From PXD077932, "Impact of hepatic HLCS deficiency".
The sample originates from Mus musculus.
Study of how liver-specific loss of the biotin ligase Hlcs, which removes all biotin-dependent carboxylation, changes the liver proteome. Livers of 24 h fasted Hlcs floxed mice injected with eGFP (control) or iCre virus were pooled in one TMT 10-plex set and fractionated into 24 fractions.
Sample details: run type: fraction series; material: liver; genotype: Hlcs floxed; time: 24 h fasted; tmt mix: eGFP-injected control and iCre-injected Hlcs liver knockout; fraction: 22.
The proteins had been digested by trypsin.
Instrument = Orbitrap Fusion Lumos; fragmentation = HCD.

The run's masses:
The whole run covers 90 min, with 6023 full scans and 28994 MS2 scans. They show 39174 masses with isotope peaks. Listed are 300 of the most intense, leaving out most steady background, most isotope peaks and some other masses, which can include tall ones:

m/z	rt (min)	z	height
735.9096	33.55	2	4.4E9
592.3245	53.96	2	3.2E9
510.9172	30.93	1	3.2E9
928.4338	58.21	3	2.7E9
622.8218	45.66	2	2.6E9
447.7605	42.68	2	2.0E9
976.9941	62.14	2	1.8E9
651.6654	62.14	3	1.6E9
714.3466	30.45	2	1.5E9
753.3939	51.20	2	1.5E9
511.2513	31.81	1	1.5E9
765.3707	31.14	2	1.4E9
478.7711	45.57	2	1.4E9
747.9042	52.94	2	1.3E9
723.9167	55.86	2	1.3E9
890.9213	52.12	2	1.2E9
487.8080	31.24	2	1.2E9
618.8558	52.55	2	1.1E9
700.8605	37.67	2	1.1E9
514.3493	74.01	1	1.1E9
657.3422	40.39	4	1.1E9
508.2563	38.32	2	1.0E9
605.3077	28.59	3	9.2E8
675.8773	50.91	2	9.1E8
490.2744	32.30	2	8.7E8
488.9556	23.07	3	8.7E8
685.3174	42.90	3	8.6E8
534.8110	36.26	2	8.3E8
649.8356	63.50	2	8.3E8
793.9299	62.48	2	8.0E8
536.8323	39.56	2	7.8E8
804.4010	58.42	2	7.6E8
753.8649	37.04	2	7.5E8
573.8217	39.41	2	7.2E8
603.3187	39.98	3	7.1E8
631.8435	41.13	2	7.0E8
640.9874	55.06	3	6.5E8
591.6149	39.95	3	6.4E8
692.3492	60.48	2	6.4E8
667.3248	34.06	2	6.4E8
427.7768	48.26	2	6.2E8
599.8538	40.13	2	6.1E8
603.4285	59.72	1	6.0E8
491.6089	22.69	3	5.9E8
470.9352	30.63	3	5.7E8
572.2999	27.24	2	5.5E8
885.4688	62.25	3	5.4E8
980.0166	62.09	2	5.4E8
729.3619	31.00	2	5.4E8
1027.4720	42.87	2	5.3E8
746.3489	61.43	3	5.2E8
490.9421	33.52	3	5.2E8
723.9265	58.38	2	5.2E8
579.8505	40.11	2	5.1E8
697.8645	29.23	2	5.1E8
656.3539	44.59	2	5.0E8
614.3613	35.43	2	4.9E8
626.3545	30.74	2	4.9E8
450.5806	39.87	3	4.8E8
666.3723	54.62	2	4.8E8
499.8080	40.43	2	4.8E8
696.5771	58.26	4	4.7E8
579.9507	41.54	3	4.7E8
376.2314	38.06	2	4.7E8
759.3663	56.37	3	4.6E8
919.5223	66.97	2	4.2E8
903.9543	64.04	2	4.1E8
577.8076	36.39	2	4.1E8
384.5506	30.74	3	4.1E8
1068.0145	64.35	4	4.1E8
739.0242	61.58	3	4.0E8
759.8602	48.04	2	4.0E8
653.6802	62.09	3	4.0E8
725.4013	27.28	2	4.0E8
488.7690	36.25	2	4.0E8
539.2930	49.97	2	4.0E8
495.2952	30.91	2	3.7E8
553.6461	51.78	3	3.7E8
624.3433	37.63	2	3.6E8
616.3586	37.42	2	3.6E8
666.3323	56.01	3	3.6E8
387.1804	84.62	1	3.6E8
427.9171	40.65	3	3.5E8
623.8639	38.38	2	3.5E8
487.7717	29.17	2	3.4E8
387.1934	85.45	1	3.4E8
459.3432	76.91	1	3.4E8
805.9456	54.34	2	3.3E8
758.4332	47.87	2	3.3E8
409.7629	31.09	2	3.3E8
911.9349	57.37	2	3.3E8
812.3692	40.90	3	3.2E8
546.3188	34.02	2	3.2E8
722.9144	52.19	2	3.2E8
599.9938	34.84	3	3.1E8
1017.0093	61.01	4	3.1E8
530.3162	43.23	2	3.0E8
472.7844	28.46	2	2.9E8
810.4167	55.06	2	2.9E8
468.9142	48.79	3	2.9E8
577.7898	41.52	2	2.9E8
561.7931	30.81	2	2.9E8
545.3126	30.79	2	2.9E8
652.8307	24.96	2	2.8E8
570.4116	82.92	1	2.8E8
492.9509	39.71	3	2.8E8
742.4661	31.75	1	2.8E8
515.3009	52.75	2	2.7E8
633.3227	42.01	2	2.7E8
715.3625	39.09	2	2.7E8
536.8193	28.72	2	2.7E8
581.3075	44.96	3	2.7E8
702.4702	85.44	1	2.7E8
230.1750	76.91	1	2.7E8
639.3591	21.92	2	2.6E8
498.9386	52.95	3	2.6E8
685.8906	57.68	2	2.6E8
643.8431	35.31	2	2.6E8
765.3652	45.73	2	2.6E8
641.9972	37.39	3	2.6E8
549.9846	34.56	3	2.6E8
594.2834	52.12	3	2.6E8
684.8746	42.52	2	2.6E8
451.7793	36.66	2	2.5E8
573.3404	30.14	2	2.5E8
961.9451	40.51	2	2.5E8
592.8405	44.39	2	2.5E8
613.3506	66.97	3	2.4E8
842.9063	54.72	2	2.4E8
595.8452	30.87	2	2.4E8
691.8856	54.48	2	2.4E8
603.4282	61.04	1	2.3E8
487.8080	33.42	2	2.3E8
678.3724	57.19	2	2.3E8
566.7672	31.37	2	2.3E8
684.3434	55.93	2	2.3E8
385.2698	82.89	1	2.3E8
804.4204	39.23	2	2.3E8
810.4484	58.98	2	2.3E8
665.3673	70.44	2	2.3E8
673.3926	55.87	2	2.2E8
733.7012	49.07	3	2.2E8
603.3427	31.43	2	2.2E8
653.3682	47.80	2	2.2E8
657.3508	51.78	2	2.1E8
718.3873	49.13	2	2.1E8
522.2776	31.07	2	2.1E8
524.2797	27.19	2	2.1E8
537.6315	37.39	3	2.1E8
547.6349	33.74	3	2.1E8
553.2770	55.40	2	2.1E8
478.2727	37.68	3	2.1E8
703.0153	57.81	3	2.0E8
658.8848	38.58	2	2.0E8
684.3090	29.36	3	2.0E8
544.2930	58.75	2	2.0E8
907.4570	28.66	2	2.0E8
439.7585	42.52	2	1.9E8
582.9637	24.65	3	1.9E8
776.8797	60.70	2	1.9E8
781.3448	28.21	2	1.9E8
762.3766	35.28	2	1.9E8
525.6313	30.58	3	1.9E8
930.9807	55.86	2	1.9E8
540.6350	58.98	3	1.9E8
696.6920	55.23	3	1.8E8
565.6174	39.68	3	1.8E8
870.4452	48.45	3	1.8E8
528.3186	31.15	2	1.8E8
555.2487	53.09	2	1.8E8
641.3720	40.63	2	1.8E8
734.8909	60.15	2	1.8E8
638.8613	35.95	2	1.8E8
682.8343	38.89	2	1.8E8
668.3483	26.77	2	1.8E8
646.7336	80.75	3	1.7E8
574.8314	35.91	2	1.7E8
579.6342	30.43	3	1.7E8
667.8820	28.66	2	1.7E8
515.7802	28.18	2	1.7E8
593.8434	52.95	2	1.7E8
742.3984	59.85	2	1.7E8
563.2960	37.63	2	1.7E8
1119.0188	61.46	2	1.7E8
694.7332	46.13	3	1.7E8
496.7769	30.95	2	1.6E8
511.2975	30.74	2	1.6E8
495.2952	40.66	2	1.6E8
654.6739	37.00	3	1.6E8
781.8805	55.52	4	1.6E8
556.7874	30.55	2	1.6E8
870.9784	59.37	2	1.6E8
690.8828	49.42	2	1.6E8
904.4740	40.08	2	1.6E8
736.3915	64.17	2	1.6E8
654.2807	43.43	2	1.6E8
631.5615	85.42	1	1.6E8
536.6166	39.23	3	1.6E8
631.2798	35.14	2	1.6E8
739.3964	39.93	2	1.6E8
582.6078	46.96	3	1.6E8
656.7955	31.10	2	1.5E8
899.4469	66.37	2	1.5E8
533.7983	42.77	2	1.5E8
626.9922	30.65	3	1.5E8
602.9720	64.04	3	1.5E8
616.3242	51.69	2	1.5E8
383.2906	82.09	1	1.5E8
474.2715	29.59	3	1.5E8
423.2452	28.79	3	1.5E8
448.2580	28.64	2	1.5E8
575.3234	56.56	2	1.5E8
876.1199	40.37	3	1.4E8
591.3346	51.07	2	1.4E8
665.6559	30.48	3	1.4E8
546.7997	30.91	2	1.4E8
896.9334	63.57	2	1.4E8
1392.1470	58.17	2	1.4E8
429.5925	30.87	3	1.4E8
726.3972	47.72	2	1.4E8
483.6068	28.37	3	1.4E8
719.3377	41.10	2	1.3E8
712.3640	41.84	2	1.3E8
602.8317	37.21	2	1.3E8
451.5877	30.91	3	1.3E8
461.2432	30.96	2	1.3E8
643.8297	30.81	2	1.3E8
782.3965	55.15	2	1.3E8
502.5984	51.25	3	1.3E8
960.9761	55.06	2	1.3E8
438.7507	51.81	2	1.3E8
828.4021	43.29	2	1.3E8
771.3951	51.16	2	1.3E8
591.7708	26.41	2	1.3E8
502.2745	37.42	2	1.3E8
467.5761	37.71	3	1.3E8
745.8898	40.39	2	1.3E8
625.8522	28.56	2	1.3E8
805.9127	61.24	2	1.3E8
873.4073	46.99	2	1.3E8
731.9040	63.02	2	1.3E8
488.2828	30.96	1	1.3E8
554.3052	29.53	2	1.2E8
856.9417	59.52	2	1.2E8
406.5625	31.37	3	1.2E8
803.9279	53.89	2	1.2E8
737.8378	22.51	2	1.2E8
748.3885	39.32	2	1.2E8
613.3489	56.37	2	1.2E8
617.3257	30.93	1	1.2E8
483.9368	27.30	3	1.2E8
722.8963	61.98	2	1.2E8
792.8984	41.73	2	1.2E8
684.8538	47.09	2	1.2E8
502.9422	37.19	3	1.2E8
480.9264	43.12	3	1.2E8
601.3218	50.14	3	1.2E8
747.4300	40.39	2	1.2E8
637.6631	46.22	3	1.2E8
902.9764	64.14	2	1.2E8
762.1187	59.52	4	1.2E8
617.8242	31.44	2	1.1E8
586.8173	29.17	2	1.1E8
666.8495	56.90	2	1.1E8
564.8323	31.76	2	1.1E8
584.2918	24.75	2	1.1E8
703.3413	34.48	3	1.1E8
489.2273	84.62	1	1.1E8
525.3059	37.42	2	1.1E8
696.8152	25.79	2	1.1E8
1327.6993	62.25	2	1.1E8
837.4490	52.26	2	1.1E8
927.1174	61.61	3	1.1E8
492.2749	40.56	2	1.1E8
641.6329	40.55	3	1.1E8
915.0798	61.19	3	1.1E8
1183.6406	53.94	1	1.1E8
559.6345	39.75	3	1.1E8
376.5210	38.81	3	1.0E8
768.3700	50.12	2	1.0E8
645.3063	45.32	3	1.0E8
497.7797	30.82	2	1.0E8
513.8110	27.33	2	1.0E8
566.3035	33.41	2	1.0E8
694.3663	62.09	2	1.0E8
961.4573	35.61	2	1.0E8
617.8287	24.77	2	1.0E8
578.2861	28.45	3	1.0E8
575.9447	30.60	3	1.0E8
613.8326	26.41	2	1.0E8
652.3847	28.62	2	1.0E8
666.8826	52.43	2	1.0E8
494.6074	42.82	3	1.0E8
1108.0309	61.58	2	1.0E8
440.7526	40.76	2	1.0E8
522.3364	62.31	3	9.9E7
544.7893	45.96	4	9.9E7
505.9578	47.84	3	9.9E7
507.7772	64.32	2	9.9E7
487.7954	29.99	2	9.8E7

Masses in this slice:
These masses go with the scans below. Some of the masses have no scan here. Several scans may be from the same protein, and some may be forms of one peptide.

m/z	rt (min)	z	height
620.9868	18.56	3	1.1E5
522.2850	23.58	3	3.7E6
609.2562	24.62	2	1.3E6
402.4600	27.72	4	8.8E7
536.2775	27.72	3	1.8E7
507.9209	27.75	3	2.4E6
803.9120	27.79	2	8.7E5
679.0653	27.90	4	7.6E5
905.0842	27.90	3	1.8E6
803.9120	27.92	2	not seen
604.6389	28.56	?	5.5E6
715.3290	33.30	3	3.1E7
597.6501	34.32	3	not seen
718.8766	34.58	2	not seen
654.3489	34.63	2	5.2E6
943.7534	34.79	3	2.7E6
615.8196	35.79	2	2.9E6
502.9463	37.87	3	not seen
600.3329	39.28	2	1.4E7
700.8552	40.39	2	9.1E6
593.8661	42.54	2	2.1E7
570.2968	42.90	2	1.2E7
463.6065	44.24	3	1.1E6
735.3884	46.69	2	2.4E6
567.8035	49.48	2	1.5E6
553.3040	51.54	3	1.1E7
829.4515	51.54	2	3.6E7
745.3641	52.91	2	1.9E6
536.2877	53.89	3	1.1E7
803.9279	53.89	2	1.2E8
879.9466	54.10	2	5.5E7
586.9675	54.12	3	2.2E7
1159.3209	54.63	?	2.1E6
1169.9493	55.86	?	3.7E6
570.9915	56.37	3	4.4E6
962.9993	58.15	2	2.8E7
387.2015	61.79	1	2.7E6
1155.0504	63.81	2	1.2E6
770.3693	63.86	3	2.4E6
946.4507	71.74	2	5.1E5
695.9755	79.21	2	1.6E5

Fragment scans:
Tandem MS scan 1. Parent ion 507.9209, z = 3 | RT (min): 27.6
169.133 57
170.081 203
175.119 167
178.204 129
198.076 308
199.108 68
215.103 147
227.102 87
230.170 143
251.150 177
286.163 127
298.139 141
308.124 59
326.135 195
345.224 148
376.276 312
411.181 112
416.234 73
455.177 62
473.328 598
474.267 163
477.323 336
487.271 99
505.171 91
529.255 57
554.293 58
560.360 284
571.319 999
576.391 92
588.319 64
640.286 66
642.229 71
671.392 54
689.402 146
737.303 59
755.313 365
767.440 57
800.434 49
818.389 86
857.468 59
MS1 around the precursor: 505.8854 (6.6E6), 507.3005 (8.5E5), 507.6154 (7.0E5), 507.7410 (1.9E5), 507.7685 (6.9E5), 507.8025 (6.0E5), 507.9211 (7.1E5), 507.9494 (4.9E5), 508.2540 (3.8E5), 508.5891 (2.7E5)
Assigned peaks:
y1	175.119
y3	345.224
y4	474.267
y5	571.319
y5²⁺	286.163
y7	767.440
b2	251.150
b3	411.181
b5	640.286
b6	755.313
y5-NH3	554.293
b6-H2O	737.303
int(PEA)	298.139
int(C(+57.02)TQD)	505.171
Assignment: LHC(+57.02)TQDPVPEAVR (firm)
Protein: COMM domain-containing protein 7 (Commd7, Q8BG94)

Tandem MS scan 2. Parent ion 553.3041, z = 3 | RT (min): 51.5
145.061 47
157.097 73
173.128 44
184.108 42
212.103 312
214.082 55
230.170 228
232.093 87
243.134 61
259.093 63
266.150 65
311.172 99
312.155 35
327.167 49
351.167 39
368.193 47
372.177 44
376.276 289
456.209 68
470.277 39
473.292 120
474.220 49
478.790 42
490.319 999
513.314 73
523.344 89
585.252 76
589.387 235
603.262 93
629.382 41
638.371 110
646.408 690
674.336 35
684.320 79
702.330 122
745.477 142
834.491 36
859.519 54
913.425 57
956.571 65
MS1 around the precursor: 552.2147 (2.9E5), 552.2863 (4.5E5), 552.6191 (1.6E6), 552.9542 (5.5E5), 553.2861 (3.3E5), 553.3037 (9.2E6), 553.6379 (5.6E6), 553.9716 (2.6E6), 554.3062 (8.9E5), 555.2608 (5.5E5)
Assigned peaks:
y1	376.276
y2	490.319
y3	589.387
y4	646.408
y5	745.477
y6	859.519
y7	956.571
y7²⁺	478.790
b2	145.061
b3	232.093
b5	474.220
b6	603.262
b7	702.330
b9	913.425
y2-NH3	473.292
y4-NH3	629.382
y7-NH3²⁺	470.277
b3-H2O	214.082
b4-H2O	327.167
b5-H2O	456.209
b6-H2O	585.252
b7-H2O	684.320
a7	674.336
int(VG)	157.097
int(PN-CO)	184.108
int(PN)	212.103
int(LE)	243.134
int(EE)	259.093
int(VPN)	311.172
int(PNVG)	368.193
int(LEE)	372.177
whole tag	230.170
Assignment: SGSLEEVPNVGVNK(+229.16) (firm)
Protein: Biliverdin reductase A (Blvra, Q9CY64)

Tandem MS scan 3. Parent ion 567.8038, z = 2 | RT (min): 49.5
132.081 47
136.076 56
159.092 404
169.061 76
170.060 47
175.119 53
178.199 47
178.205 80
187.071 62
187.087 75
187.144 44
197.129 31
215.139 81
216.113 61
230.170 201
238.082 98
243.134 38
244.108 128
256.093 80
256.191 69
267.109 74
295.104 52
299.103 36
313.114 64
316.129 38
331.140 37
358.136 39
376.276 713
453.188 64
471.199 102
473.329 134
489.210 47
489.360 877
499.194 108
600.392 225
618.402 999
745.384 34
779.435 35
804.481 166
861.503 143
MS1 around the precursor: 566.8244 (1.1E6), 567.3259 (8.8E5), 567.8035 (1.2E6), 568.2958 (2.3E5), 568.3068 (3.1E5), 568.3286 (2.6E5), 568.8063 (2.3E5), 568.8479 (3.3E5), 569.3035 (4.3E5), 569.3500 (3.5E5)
Assigned peaks:
y1	376.276
y2	489.360
y3	618.402
y4	804.481
y5	861.503
b2	187.071
y3-H2O	600.392
b2-H2O	169.061
b3-H2O	256.093
b4-H2O	313.114
b5-H2O	499.194
int(EL-CO)	215.139
int(GW-CO)	216.113
int(EL)	243.134
int(GW)	244.108
int(WE)	316.129
int(SGW)	331.140
imm. W	159.092
whole tag	230.170
Assignment: EGSGWELK(+229.16) (firm)
Protein: Thiamine-triphosphatase (Thtpa, Q8JZL3)

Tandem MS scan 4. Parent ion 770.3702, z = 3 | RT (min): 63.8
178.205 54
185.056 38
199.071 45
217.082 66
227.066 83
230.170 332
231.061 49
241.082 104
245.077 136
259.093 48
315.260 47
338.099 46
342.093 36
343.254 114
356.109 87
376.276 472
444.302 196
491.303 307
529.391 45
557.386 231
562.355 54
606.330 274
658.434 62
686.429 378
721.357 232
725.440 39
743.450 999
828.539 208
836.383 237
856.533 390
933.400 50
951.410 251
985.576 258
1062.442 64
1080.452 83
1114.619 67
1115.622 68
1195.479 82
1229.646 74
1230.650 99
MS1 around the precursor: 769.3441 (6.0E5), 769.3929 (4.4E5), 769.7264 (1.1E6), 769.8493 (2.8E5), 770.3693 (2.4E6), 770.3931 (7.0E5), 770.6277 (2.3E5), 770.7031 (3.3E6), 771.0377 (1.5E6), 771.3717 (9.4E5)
Assigned peaks:
y1	376.276
y2	491.303
y3	606.330
y4	721.357
y5	836.383
y6	951.410
y7	1080.452
y8	1195.479
y14²⁺	933.400
b1	343.254
b2	444.302
b3	557.386
b4	686.429
b5	743.450
b6	856.533
b7	985.576
b8	1114.619
b9	1229.646
y7-H2O	1062.442
b5-H2O	725.440
a1	315.260
a3	529.391
a4	658.434
a6	828.539
int(ED-CO)	217.082
int(ED-H2O)	227.066
int(DD)	231.061
int(EE-H2O)	241.082
int(ED)	245.077
int(EE)	259.093
whole tag	230.170
b8 isotope	1115.622
b9 isotope	1230.650
Assignment: (+229.16)-LTLEGLEEDEDDDDDK(+229.16) (firm)
Protein: Glycerophosphocholine phosphodiesterase GPCPD1 (Gpcpd1, Q8C0L9)

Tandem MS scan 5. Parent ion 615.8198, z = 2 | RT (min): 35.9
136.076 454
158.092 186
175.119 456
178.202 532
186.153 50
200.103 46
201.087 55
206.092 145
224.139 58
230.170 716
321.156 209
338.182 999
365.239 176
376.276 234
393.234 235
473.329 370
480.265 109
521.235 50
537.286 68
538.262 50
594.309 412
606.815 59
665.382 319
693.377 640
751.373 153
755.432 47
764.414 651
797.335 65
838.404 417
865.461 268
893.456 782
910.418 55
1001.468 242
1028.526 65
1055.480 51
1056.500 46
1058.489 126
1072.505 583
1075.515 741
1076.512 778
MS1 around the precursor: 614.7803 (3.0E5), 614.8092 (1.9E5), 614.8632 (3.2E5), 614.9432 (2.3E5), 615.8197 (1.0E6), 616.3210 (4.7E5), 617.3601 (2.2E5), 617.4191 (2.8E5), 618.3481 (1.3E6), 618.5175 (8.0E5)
Assigned peaks:
y1	175.119
y2	338.182
y4	538.262
y7	751.373
y8	838.404
b1	393.234
b2	480.265
b3	537.286
b4	594.309
b5	693.377
b6	764.414
b7	893.456
y1-NH3	158.092
y2-NH3	321.156
y4-NH3	521.235
a1	365.239
a5	665.382
a7	865.461
p-H2O²⁺	606.815
int(AE)	201.087
imm. Y	136.076
whole tag	230.170
Assignment: (+229.16)-YSGGVAEYR (firm)
Protein: GMP reductase 2 (Gmpr2, Q99L27)

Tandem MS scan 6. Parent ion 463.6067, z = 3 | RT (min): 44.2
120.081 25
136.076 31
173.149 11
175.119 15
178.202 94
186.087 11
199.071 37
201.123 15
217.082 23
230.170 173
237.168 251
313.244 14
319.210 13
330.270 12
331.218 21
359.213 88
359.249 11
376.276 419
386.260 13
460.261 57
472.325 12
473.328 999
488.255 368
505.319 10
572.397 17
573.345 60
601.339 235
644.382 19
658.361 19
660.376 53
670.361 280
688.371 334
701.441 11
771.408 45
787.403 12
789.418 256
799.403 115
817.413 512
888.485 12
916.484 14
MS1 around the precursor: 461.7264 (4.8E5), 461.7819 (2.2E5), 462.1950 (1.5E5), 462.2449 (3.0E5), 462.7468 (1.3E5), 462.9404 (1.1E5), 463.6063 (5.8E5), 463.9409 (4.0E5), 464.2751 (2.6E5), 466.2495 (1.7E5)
Assigned peaks:
y1	376.276
y2	473.328
y2²⁺	237.168
y3	572.397
y4	701.441
b1	359.213
b2	488.255
b3	601.339
b4	688.371
b5	817.413
b6	916.484
y1-NH3	359.249
b4-H2O	670.361
b5-H2O	799.403
a1	331.218
a2	460.261
a3	573.345
a4	660.376
a5	789.418
a6	888.485
int(SE-H2O)	199.071
int(IS)	201.123
int(SE)	217.082
whole tag	230.170
Assignment: (+229.16)-EEISEVPK(+229.16) (firm)
Protein: SWI/SNF complex subunit SMARCC2 (Smarcc2, Q6PDG5)

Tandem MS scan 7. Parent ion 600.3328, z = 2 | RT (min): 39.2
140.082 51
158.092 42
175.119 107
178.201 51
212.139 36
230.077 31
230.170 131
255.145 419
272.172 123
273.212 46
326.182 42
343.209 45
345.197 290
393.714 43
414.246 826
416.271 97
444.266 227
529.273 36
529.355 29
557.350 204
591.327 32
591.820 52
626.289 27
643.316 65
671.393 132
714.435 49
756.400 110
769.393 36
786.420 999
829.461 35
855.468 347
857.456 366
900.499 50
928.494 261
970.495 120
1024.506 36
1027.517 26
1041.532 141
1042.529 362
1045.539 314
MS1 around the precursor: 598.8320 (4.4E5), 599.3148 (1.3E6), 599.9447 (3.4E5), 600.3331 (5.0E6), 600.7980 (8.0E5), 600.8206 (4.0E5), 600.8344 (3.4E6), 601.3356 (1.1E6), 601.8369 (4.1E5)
Assigned peaks:
y1	175.119
y2	272.172
y3	343.209
y4	414.246
y5	529.273
y6	643.316
y7	756.400
y8	855.468
b1	345.197
b2	444.266
b3	557.350
b4	671.393
b5	786.420
b6	857.456
b7	928.494
y1-NH3	158.092
y2-NH3	255.145
y3-NH3	326.182
y6-NH3	626.289
b5-NH3	769.393
a2	416.271
a3	529.355
a6	829.461
a7	900.499
p-H2O²⁺	591.327
p-NH3²⁺	591.820
int(ND)	230.077
whole tag	230.170
Assignment: (+229.16)-DVLNDAAPR (firm)
Protein: Glutamine--tRNA ligase (Qars1, Q8BML9)

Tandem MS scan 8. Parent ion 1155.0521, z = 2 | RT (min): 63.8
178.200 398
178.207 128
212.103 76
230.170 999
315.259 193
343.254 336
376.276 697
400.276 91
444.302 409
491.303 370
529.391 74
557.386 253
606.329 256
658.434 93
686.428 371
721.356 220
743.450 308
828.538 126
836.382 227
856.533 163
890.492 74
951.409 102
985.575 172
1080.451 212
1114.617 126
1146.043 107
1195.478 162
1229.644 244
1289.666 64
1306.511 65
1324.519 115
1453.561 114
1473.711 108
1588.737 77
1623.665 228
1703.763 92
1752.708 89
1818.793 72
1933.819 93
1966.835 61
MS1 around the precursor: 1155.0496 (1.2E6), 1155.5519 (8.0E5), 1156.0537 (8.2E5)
The same neutral mass as scan 4, at another charge and at about the same time. Recurring here: that scan's y1, y2, y3, y4, y5, y6, y7 and y8.
Assigned peaks:
y1	376.276
y2	491.303
y3	606.329
y4	721.356
y5	836.382
y6	951.409
y7	1080.451
y8	1195.478
y9	1324.519
y10	1453.561
y12	1623.665
y13	1752.708
y15	1966.835
b1	343.254
b2	444.302
b3	557.386
b4	686.428
b5	743.450
b6	856.533
b7	985.575
b8	1114.617
b9	1229.644
b11	1473.711
b12	1588.737
b13	1703.763
b14	1818.793
b15	1933.819
y9-H2O	1306.511
a1	315.259
a3	529.391
a4	658.434
a6	828.538
p-H2O²⁺	1146.043
whole tag	230.170
Assignment: (+229.16)-LTLEGLEEDEDDDDDK(+229.16) (firm)
Protein: Glycerophosphocholine phosphodiesterase GPCPD1 (Gpcpd1, Q8C0L9)

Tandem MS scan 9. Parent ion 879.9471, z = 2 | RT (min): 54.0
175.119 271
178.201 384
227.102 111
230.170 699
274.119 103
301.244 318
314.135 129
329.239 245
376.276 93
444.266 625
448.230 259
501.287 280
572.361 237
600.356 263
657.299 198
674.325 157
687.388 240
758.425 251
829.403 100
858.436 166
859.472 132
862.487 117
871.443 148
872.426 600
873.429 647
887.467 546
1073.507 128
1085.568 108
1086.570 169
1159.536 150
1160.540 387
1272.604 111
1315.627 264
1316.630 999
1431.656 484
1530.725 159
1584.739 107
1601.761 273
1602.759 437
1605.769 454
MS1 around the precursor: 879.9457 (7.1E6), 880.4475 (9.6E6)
Assigned peaks:
y1	175.119
y3	448.230
y5	674.325
y7	872.426
y10	1159.536
y12	1315.627
b1	329.239
b2	444.266
b3	501.287
b4	600.356
b5	687.388
b6	758.425
b7	887.467
b9	1085.568
y5-NH3	657.299
a1	301.244
a4	572.361
a7	859.472
int(EP)	227.102
int(SW)	274.119
int(PES)	314.135
whole tag	230.170
y7 isotope	873.429
Assignment: (+229.16)-VDGVSAEPTPESWR (firm)
Protein: Long-chain fatty acid transport protein 2 (Slc27a2, O35488)

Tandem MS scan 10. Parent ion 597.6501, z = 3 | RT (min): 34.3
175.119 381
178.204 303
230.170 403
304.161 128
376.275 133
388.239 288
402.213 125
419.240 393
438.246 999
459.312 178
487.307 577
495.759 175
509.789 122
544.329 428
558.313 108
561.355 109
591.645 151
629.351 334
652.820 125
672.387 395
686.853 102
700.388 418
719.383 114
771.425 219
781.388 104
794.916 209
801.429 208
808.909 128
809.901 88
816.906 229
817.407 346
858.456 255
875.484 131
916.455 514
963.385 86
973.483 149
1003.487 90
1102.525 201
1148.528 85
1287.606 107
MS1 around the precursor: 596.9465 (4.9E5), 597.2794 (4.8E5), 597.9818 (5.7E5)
Assigned peaks:
y1	175.119
y3	419.240
y8	875.484
y8²⁺	438.246
y9²⁺	495.759
y12²⁺	652.820
b2	388.239
b3	487.307
b4	544.329
b5	672.387
b6	801.429
b7	916.455
b8	1003.487
b12²⁺	686.853
b14²⁺	808.909
y3-NH3	402.213
y4-NH3	558.313
y5-NH3	629.351
y6-NH3	700.388
y7-NH3	771.425
y8-NH3	858.456
y9-NH3	973.483
y10-NH3	1102.525
y12-NH3	1287.606
a3	459.312
p-H2O³⁺	591.645
whole tag	230.170
Assignment: (+229.16)-GTVGQEDSAAARPFR (firm)
Protein: dCTP pyrophosphatase 1 (Dctpp1, Q9QY93)

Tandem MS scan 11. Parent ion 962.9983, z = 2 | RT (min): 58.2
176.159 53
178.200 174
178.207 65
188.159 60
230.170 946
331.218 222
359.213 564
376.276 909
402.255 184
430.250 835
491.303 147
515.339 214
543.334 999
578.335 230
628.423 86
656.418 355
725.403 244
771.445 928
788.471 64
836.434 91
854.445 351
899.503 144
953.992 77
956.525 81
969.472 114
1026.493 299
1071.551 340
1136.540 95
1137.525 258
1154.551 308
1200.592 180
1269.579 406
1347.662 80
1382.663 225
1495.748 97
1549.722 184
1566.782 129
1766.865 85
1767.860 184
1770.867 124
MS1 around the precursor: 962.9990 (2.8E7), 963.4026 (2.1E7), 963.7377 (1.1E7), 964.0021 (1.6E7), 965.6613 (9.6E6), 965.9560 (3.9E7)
Assigned peaks:
y1	376.276
y2	491.303
y3	578.335
y4	725.403
y5	854.445
y6	969.472
y7	1026.493
y8	1154.551
y9	1269.579
y10	1382.663
y11	1495.748
y12	1566.782
b1	359.213
b2	430.250
b3	543.334
b4	656.418
b5	771.445
b6	899.503
b7	956.525
b8	1071.551
b9	1200.592
b10	1347.662
b12	1549.722
y5-H2O	836.434
y8-H2O	1136.540
y8-NH3	1137.525
a1	331.218
a2	402.255
a3	515.339
a4	628.423
p-H2O²⁺	953.992
whole tag	230.170
Assignment: (+229.16)-EALIDQGDEFSDK(+229.16) (firm)
Protein: Cytochrome P450 2C70 (Cyp2c70, Q91W64)

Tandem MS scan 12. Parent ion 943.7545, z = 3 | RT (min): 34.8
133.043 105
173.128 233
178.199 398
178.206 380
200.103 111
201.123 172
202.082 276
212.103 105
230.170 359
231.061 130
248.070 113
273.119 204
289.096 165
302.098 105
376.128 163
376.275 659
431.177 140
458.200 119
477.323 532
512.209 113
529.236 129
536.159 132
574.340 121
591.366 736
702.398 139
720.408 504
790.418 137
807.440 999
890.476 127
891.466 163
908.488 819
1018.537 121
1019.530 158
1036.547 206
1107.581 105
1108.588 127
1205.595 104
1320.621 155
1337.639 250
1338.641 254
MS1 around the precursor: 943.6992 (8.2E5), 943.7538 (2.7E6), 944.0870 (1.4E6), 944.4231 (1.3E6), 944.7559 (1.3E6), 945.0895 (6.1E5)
Assigned peaks:
y1	376.275
y2	477.323
y3	591.366
y4	720.408
y5	807.440
y6	908.488
y7	1036.547
y8	1107.581
y10	1337.639
b2	202.082
b3	273.119
b5	458.200
b6	529.236
y3-NH3	574.340
y4-H2O	702.398
y5-NH3	790.418
y6-H2O	890.476
y6-NH3	891.466
y7-H2O	1018.537
y9-NH3	1205.595
y10-NH3	1320.621
b6-NH3	512.209
int(VT-CO)	173.128
int(QA)	200.103
int(VT)	201.123
int(DD)	231.061
int(C(+57.02)S)	248.070
int(C(+57.02)Q)	289.096
int(DDA)	302.098
int(SC(+57.02)Q)	376.128
int(TVDD)	431.177
int(C(+57.02)SC(+57.02)Q)	536.159
imm. C(cam)	133.043
whole tag	230.170
y8 isotope	1108.588
y10 isotope	1338.641
Assignment: NSAGQAEC(+57.02)SC(+57.02)QVTVDDAQTSENTK(+229.16) (firm)
Protein: Myosin light chain kinase, smooth muscle (Mylk, Q6PDN3)

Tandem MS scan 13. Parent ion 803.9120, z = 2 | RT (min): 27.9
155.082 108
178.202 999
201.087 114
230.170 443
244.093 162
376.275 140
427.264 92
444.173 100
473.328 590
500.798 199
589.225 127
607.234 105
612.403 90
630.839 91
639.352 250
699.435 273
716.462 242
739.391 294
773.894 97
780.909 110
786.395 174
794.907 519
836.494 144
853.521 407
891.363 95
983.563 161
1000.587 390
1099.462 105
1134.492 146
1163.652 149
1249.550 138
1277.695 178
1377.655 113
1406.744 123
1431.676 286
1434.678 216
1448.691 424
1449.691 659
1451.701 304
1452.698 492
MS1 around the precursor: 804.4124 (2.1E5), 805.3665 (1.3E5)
Assigned peaks:
y1	376.275
y2	473.328
y4	716.462
y5	853.521
y5²⁺	427.264
y6	1000.587
y6²⁺	500.798
y7	1163.652
y8	1277.695
y8²⁺	639.352
y9	1406.744
y10²⁺	739.391
b2	201.087
b4	444.173
b5	607.234
b7	891.363
b9	1134.492
y3-NH3	612.403
y4-NH3	699.435
y5-NH3	836.494
y6-NH3	983.563
y8-NH3²⁺	630.839
b5-H2O	589.225
p-H2O²⁺	794.907
int(EN)	244.093
whole tag	230.170
Assignment: EAENYFHSRPK(+229.16) (firm)
Protein: Pyridoxine-5'-phosphate oxidase (Pnpo, Q91XF0)

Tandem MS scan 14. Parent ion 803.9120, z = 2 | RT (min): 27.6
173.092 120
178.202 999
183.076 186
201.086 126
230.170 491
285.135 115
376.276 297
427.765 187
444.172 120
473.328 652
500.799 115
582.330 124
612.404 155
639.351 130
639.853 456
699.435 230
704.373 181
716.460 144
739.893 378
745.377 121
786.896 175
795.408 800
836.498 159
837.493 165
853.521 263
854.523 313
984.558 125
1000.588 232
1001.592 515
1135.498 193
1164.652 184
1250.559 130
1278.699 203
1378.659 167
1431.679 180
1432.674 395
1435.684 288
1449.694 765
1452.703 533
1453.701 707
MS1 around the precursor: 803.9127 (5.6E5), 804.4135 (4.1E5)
Same precursor as scan 13 and at about the same time. Shared peaks include that scan's b4, y1, y2, y4, y5, y6, y6²⁺ and y8²⁺.
Assigned peaks:
y1	376.276
y2	473.328
y4	716.460
y5	853.521
y6	1000.588
y6²⁺	500.799
y7²⁺	582.330
y8²⁺	639.351
b2	201.086
b4	444.172
y3-NH3	612.404
y4-NH3	699.435
y5-NH3	836.498
b2-H2O	183.076
a2	173.092
whole tag	230.170
Assignment: EAENYFHSRPK(+229.16) (firm)
Protein: Pyridoxine-5'-phosphate oxidase (Pnpo, Q91XF0)

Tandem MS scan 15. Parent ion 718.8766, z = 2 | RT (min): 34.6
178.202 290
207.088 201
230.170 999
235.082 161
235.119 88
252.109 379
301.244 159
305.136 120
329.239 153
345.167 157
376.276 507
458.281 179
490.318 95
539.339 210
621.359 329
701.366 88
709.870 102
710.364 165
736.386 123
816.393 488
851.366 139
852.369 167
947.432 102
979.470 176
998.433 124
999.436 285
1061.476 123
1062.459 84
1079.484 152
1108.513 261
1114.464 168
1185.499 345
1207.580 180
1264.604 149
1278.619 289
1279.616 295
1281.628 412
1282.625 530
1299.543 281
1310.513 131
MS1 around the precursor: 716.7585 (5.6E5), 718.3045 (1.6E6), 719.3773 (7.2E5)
Assigned peaks:
y1	376.276
y2	490.318
y3	621.359
y4	736.386
y6	979.470
y7	1108.513
b1	329.239
b2	458.281
b4	701.366
b5	816.393
b6	947.432
b7	1061.476
a1	301.244
p-H2O²⁺	709.870
p-NH3²⁺	710.364
whole tag	230.170
Assignment: (+229.16)-VENEDMNK(+229.16) (firm)
Protein: Septin-2 (Septin2, P42208)

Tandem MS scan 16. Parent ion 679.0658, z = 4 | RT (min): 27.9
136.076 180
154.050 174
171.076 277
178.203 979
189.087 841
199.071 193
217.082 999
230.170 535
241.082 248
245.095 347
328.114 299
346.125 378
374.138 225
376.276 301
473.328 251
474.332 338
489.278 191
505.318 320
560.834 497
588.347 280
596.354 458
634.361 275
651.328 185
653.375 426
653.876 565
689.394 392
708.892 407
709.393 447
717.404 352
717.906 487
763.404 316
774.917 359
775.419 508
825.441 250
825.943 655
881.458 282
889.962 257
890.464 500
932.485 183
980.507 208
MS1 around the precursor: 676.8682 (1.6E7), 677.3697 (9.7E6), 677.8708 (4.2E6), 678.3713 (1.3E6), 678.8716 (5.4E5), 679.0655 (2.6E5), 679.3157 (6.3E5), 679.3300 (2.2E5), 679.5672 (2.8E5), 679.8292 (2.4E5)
Assigned peaks:
y1	376.276
y2	505.318
y3	634.361
y4	763.404
y5²⁺	560.834
y6²⁺	596.354
y7²⁺	653.375
y8²⁺	717.404
y9²⁺	774.917
y10²⁺	825.441
y11²⁺	889.962
b2	217.082
b3	346.125
y8-NH3²⁺	708.892
b2-H2O	199.071
b3-H2O	328.114
a2	189.087
int(PM(+15.99))	245.095
int(EPM(+15.99))	374.138
whole tag	230.170
y7²⁺ isotope	653.876
y8-NH3²⁺ isotope	709.393
y8²⁺ isotope	717.906
y9²⁺ isotope	775.419
y11²⁺ isotope	890.464
Assignment: SEESEEPM(+15.99)ETDQNAK(+229.16)EEEK(+229.16) (good)
Protein: Heat shock 70 kDa protein 4 (Hspa4, Q61316)

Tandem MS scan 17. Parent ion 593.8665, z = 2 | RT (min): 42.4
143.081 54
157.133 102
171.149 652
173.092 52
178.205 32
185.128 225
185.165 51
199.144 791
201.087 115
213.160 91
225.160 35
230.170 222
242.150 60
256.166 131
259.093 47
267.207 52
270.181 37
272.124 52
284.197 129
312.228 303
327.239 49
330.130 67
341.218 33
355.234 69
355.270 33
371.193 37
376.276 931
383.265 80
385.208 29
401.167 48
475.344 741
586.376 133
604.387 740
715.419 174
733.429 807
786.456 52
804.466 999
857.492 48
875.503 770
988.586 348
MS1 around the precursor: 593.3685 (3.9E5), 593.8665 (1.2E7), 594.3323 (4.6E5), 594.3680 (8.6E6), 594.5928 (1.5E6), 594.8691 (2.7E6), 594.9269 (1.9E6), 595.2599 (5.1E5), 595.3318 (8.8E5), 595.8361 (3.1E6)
Assigned peaks:
y1	376.276
y2	475.344
y3	604.387
y4	733.429
y5	804.466
y6	875.503
y7	988.586
b2	199.144
b3	312.228
b4	383.265
y3-H2O	586.376
y4-H2O	715.419
y5-H2O	786.456
y6-H2O	857.492
a2	171.149
a4	355.270
int(AA)	143.081
int(LA-CO)	157.133
int(AE-CO)	173.092
int(LA)	185.128
int(VL-CO)	185.165
int(AE)	201.087
int(VL)	213.160
int(LAA)	256.166
int(EE)	259.093
int(AAE)	272.124
int(VLA)	284.197
int(AEE)	330.130
int(VLAA)	355.234
int(LAAE)	385.208
int(AAEE)	401.167
whole tag	230.170
Assignment: VVLAAEEVK(+229.16) (firm)
Protein: Transport and Golgi organization protein 1 homolog (Mia3, Q8BI84)

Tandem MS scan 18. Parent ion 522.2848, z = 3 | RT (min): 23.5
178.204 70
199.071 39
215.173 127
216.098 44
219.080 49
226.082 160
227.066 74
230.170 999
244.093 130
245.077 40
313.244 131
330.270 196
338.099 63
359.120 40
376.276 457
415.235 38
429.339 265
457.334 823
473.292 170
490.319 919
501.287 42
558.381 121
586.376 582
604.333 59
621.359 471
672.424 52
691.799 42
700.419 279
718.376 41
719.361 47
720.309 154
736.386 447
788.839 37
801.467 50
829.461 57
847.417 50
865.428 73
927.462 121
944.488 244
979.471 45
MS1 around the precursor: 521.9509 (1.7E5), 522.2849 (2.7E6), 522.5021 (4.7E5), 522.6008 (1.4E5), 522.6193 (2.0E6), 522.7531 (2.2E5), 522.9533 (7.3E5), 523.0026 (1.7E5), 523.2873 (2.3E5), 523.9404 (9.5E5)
Against scan 15, this peptide measures about 128.09 Da heavier. The peaks in common include scan 15's y1, y2, y3, y4 and y6. Shifted by that mass: that scan's b1 to 457.334 (b2 here), b2 to 586.376 (b3 here), b4 to 829.461 (b5 here), b5 to 944.488 (b6 here).
Assigned peaks:
y1	376.276
y2	490.319
y3	621.359
y4	736.386
y5	865.428
y6	979.471
b2	457.334
b3	586.376
b4	700.419
b5	829.461
b5²⁺	415.235
b6	944.488
y2-NH3	473.292
y3-NH3	604.333
y4-H2O	718.376
y4-NH3	719.361
y5-H2O	847.417
b6-NH3	927.462
a1	330.270
a2	429.339
a3	558.381
a4	672.424
a5	801.467
int(EN-CO)	216.098
int(EN-H2O)	226.082
int(ED-H2O)	227.066
int(EN)	244.093
int(ED)	245.077
int(NED)	359.120
whole tag	230.170
Assignment: (+229.16)-KVENEDMNK(+229.16) (fair) / K(+229.16)VENEDMNK(+229.16) (speculative)
Protein: Septin-2 (Septin2, P42208)

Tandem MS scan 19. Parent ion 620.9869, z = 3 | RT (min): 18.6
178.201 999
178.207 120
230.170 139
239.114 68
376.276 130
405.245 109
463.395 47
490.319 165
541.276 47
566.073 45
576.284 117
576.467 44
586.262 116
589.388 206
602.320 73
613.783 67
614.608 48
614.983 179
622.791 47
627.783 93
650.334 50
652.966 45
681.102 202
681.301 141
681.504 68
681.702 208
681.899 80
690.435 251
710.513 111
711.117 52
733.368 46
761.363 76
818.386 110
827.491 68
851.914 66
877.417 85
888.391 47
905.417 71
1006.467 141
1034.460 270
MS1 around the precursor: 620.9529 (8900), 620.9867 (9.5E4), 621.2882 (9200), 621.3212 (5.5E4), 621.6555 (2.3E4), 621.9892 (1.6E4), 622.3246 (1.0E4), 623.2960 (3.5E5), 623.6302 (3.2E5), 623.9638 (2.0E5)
Assigned peaks:
y1	376.276
y2	490.319
y3	589.388
y4	690.435
y5	827.491
b4	576.284
b6	761.363
b7	818.386
b8	905.417
b9	1034.460
b10²⁺	586.262
y5-H2O²⁺	405.245
b8-NH3	888.391
b11-H2O²⁺	627.783
a6	733.368
a8	877.417
a9	1006.467
p-H2O³⁺	614.983
whole tag	230.170
Assignment: (+229.16)-GSSDGQGSEHTVNK(+229.16) (firm)
Protein: Carbonic anhydrase 2 (Ca2, P00920)

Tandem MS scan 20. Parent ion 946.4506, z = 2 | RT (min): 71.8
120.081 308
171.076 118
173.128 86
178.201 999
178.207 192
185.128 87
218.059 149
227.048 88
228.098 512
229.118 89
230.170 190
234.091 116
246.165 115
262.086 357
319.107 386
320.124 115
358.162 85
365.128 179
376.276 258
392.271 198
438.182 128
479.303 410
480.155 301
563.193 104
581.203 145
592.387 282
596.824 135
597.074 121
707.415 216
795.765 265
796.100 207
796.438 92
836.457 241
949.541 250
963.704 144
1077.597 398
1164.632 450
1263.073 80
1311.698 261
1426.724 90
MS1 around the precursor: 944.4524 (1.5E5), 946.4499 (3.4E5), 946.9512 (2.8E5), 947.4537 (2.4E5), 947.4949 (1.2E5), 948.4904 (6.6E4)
Assigned peaks: none made
Assignment: not identified

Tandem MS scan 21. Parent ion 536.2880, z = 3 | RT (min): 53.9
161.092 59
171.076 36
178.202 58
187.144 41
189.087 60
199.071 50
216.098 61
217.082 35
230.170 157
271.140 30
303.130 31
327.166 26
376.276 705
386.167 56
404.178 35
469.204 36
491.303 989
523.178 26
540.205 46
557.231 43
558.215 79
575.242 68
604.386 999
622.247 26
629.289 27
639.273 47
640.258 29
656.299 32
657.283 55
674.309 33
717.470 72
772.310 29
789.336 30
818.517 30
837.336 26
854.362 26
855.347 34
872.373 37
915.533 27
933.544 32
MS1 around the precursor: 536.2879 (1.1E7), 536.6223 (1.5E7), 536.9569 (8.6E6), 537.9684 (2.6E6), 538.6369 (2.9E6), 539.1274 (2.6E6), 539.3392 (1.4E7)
Assigned peaks:
y1	376.276
y2	491.303
y3	604.386
y4	717.470
y5	818.517
y6	933.544
b2	189.087
b3	303.130
b4	404.178
b6	575.242
b7	674.309
b8	789.336
y6-H2O	915.533
b2-H2O	171.076
b4-H2O	386.167
b6-H2O	557.231
b6-NH3	558.215
b7-H2O	656.299
b7-NH3	657.283
b8-NH3	772.310
b9-H2O	872.373
a2	161.092
int(DT-H2O)	199.071
int(NT)	216.098
int(DT)	217.082
int(NGV)	271.140
whole tag	230.170
Assignment: TSNTNGVDTILDK(+229.16) (firm)
Protein: Long-chain fatty acid transport protein 2 (Slc27a2, O35488)

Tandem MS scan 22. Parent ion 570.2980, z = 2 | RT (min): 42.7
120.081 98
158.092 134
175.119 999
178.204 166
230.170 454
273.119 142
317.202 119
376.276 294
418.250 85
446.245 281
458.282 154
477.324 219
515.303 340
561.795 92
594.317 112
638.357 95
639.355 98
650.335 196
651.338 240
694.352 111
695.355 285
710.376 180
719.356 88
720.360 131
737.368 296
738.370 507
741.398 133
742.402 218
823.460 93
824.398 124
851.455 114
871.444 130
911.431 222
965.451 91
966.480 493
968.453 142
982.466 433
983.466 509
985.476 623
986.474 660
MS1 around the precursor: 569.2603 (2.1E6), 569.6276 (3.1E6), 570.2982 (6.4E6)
Assigned peaks:
y1	175.119
y6	694.352
b1	317.202
b2	446.245
b4	650.335
b5	737.368
y1-NH3	158.092
y2-NH3	273.119
b5-H2O	719.356
a2	418.250
imm. F	120.081
whole tag	230.170
Assignment: (+229.16)-SEFGSLDR (firm)
Protein: Transport and Golgi organization protein 1 homolog (Mia3, Q8BI84)

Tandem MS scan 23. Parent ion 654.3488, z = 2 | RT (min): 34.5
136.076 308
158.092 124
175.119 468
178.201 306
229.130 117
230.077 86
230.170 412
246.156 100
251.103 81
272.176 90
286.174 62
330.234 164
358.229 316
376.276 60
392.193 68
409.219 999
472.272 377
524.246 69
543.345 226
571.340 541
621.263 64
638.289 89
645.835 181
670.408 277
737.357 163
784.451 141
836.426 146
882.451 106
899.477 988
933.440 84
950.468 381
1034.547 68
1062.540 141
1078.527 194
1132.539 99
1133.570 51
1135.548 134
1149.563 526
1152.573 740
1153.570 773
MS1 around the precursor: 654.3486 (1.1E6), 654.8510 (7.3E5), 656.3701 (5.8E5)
Assigned peaks:
y1	175.119
y2	246.156
y3	409.219
y4	524.246
y5	638.289
y6	737.357
y7	836.426
y8	950.468
b1	358.229
b2	472.272
b3	571.340
b4	670.408
b5	784.451
b6	899.477
b7	1062.540
b8	1133.570
y1-NH3	158.092
y2-NH3	229.130
y3-NH3	392.193
y5-NH3	621.263
y8-NH3	933.440
b6-NH3	882.451
a1	330.234
a3	543.345
a7	1034.547
p-NH3²⁺	645.835
int(ND)	230.077
imm. Y	136.076
whole tag	230.170
Assignment: (+229.16)-QNVVNDYAR (firm)
Protein: Lysosomal alpha-mannosidase (Man2b1, O09159)

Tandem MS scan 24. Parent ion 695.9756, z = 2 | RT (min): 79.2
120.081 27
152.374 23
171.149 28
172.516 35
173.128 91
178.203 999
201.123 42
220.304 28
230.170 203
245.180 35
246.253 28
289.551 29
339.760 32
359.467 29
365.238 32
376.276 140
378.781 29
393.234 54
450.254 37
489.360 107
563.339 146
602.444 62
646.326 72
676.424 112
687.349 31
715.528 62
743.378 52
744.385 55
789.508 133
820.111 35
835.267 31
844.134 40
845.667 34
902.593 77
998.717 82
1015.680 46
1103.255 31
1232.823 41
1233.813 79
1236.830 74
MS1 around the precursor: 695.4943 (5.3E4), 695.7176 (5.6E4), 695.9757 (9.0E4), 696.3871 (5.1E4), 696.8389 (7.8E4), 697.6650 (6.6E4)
Assigned peaks:
y1	376.276
y2	489.360
y3	602.444
y4	715.528
y7	998.717
b1	393.234
b2	450.254
b3	563.339
b4	676.424
b5	789.508
b6	902.593
b7	1015.680
a1	365.238
whole tag	230.170
Assignment: (+229.16)-YGLLLLLK(+229.16) (firm)
Protein: Cytochrome P450 2C70 (Cyp2c70, Q91W64) (or a close relative)

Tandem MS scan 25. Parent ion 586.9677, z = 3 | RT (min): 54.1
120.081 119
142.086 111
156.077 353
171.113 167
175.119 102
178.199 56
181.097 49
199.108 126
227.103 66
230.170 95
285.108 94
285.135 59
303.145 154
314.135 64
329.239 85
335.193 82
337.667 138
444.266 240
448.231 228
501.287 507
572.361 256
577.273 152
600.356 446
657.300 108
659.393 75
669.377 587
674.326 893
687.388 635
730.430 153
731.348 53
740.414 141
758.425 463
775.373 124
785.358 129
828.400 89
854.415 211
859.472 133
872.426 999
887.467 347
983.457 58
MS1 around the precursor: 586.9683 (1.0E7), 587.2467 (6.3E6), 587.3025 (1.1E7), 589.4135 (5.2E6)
Same neutral mass as scan 9, in a different charge state and at about the same time. The peaks in common include that scan's b4, b5, b6, b7, y1, y3, y5 and y7.
Assigned peaks:
y1	175.119
y3	448.231
y4	577.273
y5	674.326
y5²⁺	337.667
y6	775.373
y7	872.426
b1	329.239
b2	444.266
b3	501.287
b4	600.356
b5	687.388
b6	758.425
b7	887.467
y5-NH3	657.300
y7-H2O	854.415
y8-H2O	983.457
b5-H2O	669.377
b6-H2O	740.414
a4	572.361
a5	659.393
a6	730.430
a7	859.472
int(PT-CO)	171.113
int(PT-H2O)	181.097
int(PT)	199.108
int(EP)	227.103
int(PES)	314.135
whole tag	230.170
Assignment: (+229.16)-VDGVSAEPTPESWR (firm)
Protein: Long-chain fatty acid transport protein 2 (Slc27a2, O35488)

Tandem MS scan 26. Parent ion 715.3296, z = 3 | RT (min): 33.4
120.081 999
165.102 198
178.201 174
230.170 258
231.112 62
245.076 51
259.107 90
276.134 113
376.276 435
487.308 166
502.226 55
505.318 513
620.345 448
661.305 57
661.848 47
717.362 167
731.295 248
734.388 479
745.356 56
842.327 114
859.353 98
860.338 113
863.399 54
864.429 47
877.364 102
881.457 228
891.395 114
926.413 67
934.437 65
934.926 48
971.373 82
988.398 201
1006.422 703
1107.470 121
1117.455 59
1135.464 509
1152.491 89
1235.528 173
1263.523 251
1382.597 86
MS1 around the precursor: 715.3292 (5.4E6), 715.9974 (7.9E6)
Assigned peaks:
y1	376.276
y2	505.318
y3	620.345
y4	734.388
y5	881.457
y13²⁺	934.926
b2	276.134
b5	661.305
b7	891.395
b8	1006.422
b9	1135.464
b10	1263.523
y2-H2O	487.308
y4-NH3	717.362
y5-NH3	864.429
y13-NH3²⁺	926.413
b2-NH3	259.107
b9-H2O	1117.455
a7	863.399
a9	1107.470
a10	1235.528
int(ED)	245.076
int(DRTE)	502.226
imm. F	120.081
whole tag	230.170
Assignment: FQNDRTEDEQFNDEK(+229.16) (firm)
Protein: Calcium-binding protein 39 (Cab39, Q06138)

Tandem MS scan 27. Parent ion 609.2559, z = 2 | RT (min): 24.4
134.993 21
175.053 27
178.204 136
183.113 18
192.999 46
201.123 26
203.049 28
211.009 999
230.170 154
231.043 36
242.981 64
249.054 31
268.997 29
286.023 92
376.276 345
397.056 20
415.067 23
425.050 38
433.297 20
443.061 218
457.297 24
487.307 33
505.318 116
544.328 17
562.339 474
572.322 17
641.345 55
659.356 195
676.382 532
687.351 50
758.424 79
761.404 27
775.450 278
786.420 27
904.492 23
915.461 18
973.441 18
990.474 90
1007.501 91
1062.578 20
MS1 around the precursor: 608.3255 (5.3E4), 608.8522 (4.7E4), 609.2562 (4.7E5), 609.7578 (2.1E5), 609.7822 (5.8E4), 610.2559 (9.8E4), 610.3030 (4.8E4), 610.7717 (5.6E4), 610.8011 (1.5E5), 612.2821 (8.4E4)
Assigned peaks: none made
Assignment: none found

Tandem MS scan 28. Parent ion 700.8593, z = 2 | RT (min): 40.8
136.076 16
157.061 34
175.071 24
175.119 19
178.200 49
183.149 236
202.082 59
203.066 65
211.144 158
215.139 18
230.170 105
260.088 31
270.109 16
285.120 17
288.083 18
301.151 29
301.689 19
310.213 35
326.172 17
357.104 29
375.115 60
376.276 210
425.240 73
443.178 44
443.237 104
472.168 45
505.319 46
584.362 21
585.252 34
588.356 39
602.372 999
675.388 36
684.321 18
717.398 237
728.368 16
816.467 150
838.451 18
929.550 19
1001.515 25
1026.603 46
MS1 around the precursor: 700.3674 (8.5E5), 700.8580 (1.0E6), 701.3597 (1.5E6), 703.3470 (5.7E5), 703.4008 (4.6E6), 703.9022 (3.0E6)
Assigned peaks:
y1	376.276
y2	505.319
y3	602.372
y4	717.398
y5	816.467
y6	929.550
y7	1026.603
b2	203.066
b3	260.088
b4	375.115
b5	472.168
b6	585.252
b7	684.321
y3-H2O	584.362
b4-H2O	357.104
a2	175.071
int(PI-CO)	183.149
int(PI)	211.144
int(GDP)	270.109
int(DGD)	288.083
int(PIV)	310.213
int(DPI)	326.172
int(DPIV)	425.240
whole tag	230.170
Assignment: SDGDPIVDPEK(+229.16) (firm)
Protein: SWI/SNF complex subunit SMARCC2 (Smarcc2, Q6PDG5)

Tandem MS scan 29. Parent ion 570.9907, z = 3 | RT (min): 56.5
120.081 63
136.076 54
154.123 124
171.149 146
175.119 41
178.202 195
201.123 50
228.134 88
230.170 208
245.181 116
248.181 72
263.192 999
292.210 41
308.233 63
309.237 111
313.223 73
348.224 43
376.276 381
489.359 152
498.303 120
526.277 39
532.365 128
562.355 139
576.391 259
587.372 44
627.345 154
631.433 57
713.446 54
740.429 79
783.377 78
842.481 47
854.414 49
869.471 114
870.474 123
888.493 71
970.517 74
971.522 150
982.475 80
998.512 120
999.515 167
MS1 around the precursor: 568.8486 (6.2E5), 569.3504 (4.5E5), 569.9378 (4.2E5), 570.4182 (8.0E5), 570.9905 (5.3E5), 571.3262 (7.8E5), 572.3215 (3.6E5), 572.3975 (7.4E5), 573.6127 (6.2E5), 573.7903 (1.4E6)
Assigned peaks:
y1	376.276
y2	489.359
y2²⁺	245.181
y3	576.391
y4	713.446
b4	498.303
b5	627.345
b6	740.429
b7	869.471
b8	998.512
y4-H2O²⁺	348.224
a8	970.517
whole tag	230.170
b7 isotope	870.474
Assignment: RILDEIEEHSIK(+229.16) (firm)
Protein: Septin-2 (Septin2, P42208)

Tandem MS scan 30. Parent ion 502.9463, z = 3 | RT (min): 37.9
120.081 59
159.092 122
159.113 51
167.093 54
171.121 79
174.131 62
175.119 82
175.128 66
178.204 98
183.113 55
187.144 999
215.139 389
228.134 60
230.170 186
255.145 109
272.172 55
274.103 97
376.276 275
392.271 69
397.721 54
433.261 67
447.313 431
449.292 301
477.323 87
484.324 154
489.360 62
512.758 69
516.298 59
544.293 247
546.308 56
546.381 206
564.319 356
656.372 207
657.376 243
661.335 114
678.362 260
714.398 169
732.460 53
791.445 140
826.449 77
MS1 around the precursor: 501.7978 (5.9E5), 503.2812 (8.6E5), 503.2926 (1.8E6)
Assigned peaks:
y1	175.119
y2	272.172
y4	484.324
y6	656.372
b3	544.293
b4	657.376
b5	714.398
y2-NH3	255.145
a3	516.298
whole tag	230.170
Assignment: (+229.16)-EGQLGHGDVLPR (firm)
Protein: Alsin (Als2, Q920R0)

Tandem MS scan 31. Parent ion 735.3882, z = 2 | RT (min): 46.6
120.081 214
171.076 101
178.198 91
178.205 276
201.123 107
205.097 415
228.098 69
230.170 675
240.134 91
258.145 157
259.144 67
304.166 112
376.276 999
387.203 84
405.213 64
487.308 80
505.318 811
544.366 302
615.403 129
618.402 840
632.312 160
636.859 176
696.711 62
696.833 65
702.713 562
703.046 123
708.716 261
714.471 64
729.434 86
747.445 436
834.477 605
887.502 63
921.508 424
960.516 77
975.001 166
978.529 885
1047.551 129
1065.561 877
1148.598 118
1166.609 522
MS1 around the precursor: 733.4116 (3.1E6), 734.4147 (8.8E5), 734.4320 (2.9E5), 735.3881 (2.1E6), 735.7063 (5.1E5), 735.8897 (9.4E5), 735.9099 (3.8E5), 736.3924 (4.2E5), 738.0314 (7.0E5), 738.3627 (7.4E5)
Assigned peaks:
y1	376.276
y2	505.318
y3	618.402
y4	747.445
y5	834.477
y6	921.508
y7	978.529
y8	1065.561
y9	1166.609
b2	205.097
b3	304.166
b4	405.213
y2-H2O	487.308
y4-H2O	729.434
y7-H2O	960.516
y8-H2O	1047.551
y9-H2O	1148.598
b4-H2O	387.203
int(VT)	201.123
int(GVT-H2O)	240.134
int(GVT)	258.145
imm. F	120.081
whole tag	230.170
Assignment: FGVTSGSSELEK(+229.16) (firm)
Protein: COMM domain-containing protein 7 (Commd7, Q8BG94)

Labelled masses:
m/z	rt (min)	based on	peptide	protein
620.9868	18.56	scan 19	(+229.16)-GSSDGQGSEHTVNK(+229.16)	Ca2
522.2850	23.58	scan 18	(+229.16)-KVENEDMNK(+229.16) (site uncertain)	Septin2
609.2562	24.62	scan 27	unassigned	-
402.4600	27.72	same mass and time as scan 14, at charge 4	EAENYFHSRPK(+229.16)	Pnpo
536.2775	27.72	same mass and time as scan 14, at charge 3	EAENYFHSRPK(+229.16)	Pnpo
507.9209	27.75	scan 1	LHC(+57.02)TQDPVPEAVR	Commd7
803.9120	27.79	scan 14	EAENYFHSRPK(+229.16)	Pnpo
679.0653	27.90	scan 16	SEESEEPM(+15.99)ETDQNAK(+229.16)EEEK(+229.16)	Hspa4
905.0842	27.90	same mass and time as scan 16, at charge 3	SEESEEPM(+15.99)ETDQNAK(+229.16)EEEK(+229.16)	Hspa4
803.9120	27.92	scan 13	EAENYFHSRPK(+229.16)	Pnpo
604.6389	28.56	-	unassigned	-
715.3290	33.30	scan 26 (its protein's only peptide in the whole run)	FQNDRTEDEQFNDEK(+229.16)	Cab39 (rests on one peptide)
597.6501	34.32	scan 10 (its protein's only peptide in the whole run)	(+229.16)-GTVGQEDSAAARPFR	Dctpp1 (rests on one peptide)
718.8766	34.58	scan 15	(+229.16)-VENEDMNK(+229.16)	Septin2
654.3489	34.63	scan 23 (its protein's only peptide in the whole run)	(+229.16)-QNVVNDYAR	Man2b1 (rests on one peptide)
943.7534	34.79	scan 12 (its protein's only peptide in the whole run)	NSAGQAEC(+57.02)SC(+57.02)QVTVDDAQTSENTK(+229.16)	Mylk (rests on one peptide)
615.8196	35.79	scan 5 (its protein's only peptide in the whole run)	(+229.16)-YSGGVAEYR	Gmpr2 (rests on one peptide)
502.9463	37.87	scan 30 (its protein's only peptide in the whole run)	(+229.16)-EGQLGHGDVLPR	Als2 (rests on one peptide)
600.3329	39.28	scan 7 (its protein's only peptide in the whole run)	(+229.16)-DVLNDAAPR	Qars1 (rests on one peptide)
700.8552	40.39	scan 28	SDGDPIVDPEK(+229.16)	Smarcc2
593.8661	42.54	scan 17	VVLAAEEVK(+229.16)	Mia3
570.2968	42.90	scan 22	(+229.16)-SEFGSLDR	Mia3
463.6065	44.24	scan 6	(+229.16)-EEISEVPK(+229.16)	Smarcc2
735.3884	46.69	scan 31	FGVTSGSSELEK(+229.16)	Commd7
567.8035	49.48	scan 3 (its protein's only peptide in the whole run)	EGSGWELK(+229.16)	Thtpa (rests on one peptide)
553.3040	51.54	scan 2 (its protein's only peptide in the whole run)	SGSLEEVPNVGVNK(+229.16)	Blvra (rests on one peptide)
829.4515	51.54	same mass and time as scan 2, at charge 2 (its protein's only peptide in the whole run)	SGSLEEVPNVGVNK(+229.16)	Blvra (rests on one peptide)
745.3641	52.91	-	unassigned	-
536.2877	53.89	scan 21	TSNTNGVDTILDK(+229.16)	Slc27a2
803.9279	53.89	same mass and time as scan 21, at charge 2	TSNTNGVDTILDK(+229.16)	Slc27a2
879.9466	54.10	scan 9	(+229.16)-VDGVSAEPTPESWR	Slc27a2
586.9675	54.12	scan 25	(+229.16)-VDGVSAEPTPESWR	Slc27a2
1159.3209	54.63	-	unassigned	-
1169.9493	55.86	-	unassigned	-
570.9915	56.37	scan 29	RILDEIEEHSIK(+229.16)	Septin2
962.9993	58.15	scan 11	(+229.16)-EALIDQGDEFSDK(+229.16)	Cyp2c70
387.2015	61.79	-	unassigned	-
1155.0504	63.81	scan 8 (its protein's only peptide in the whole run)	(+229.16)-LTLEGLEEDEDDDDDK(+229.16)	Gpcpd1 (rests on one peptide)
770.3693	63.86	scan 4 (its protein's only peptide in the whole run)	(+229.16)-LTLEGLEEDEDDDDDK(+229.16)	Gpcpd1 (rests on one peptide)
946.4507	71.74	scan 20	unassigned	-
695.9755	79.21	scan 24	(+229.16)-YGLLLLLK(+229.16)	Cyp2c70 (or a close relative)

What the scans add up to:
- Scans 1 and 31: 2 peptides of COMM domain-containing protein 7 (Commd7, Q8BG94). These scans cover residues 4-16 and 141-152 of its 200 residues.
- Scans 6 and 28: 2 peptides of SWI/SNF complex subunit SMARCC2 (Smarcc2, Q6PDG5). These scans cover residues 788-795 and 813-823 of its 1213 residues.
- Scans 9, 21 and 25: 2 peptides of Long-chain fatty acid transport protein 2 (Slc27a2, O35488). These scans cover residues 185-211 of its 620 residues.
- Scans 11 and 24: 2 peptides of Cytochrome P450 2C70 (Cyp2c70, Q91W64). These scans cover residues 85-97 and 307-314 of its 489 residues. 1 of the peptides could also come from a close relative.
- Scans 15, 18 and 29: 3 peptides of Septin-2 (Septin2, P42208). These scans cover residues 198-209 and 310-318 of its 361 residues.
- Scans 17 and 22: 2 peptides of Transport and Golgi organization protein 1 homolog (Mia3, Q8BI84). These scans cover residues 1586-1594 and 1729-1736 of its 1930 residues.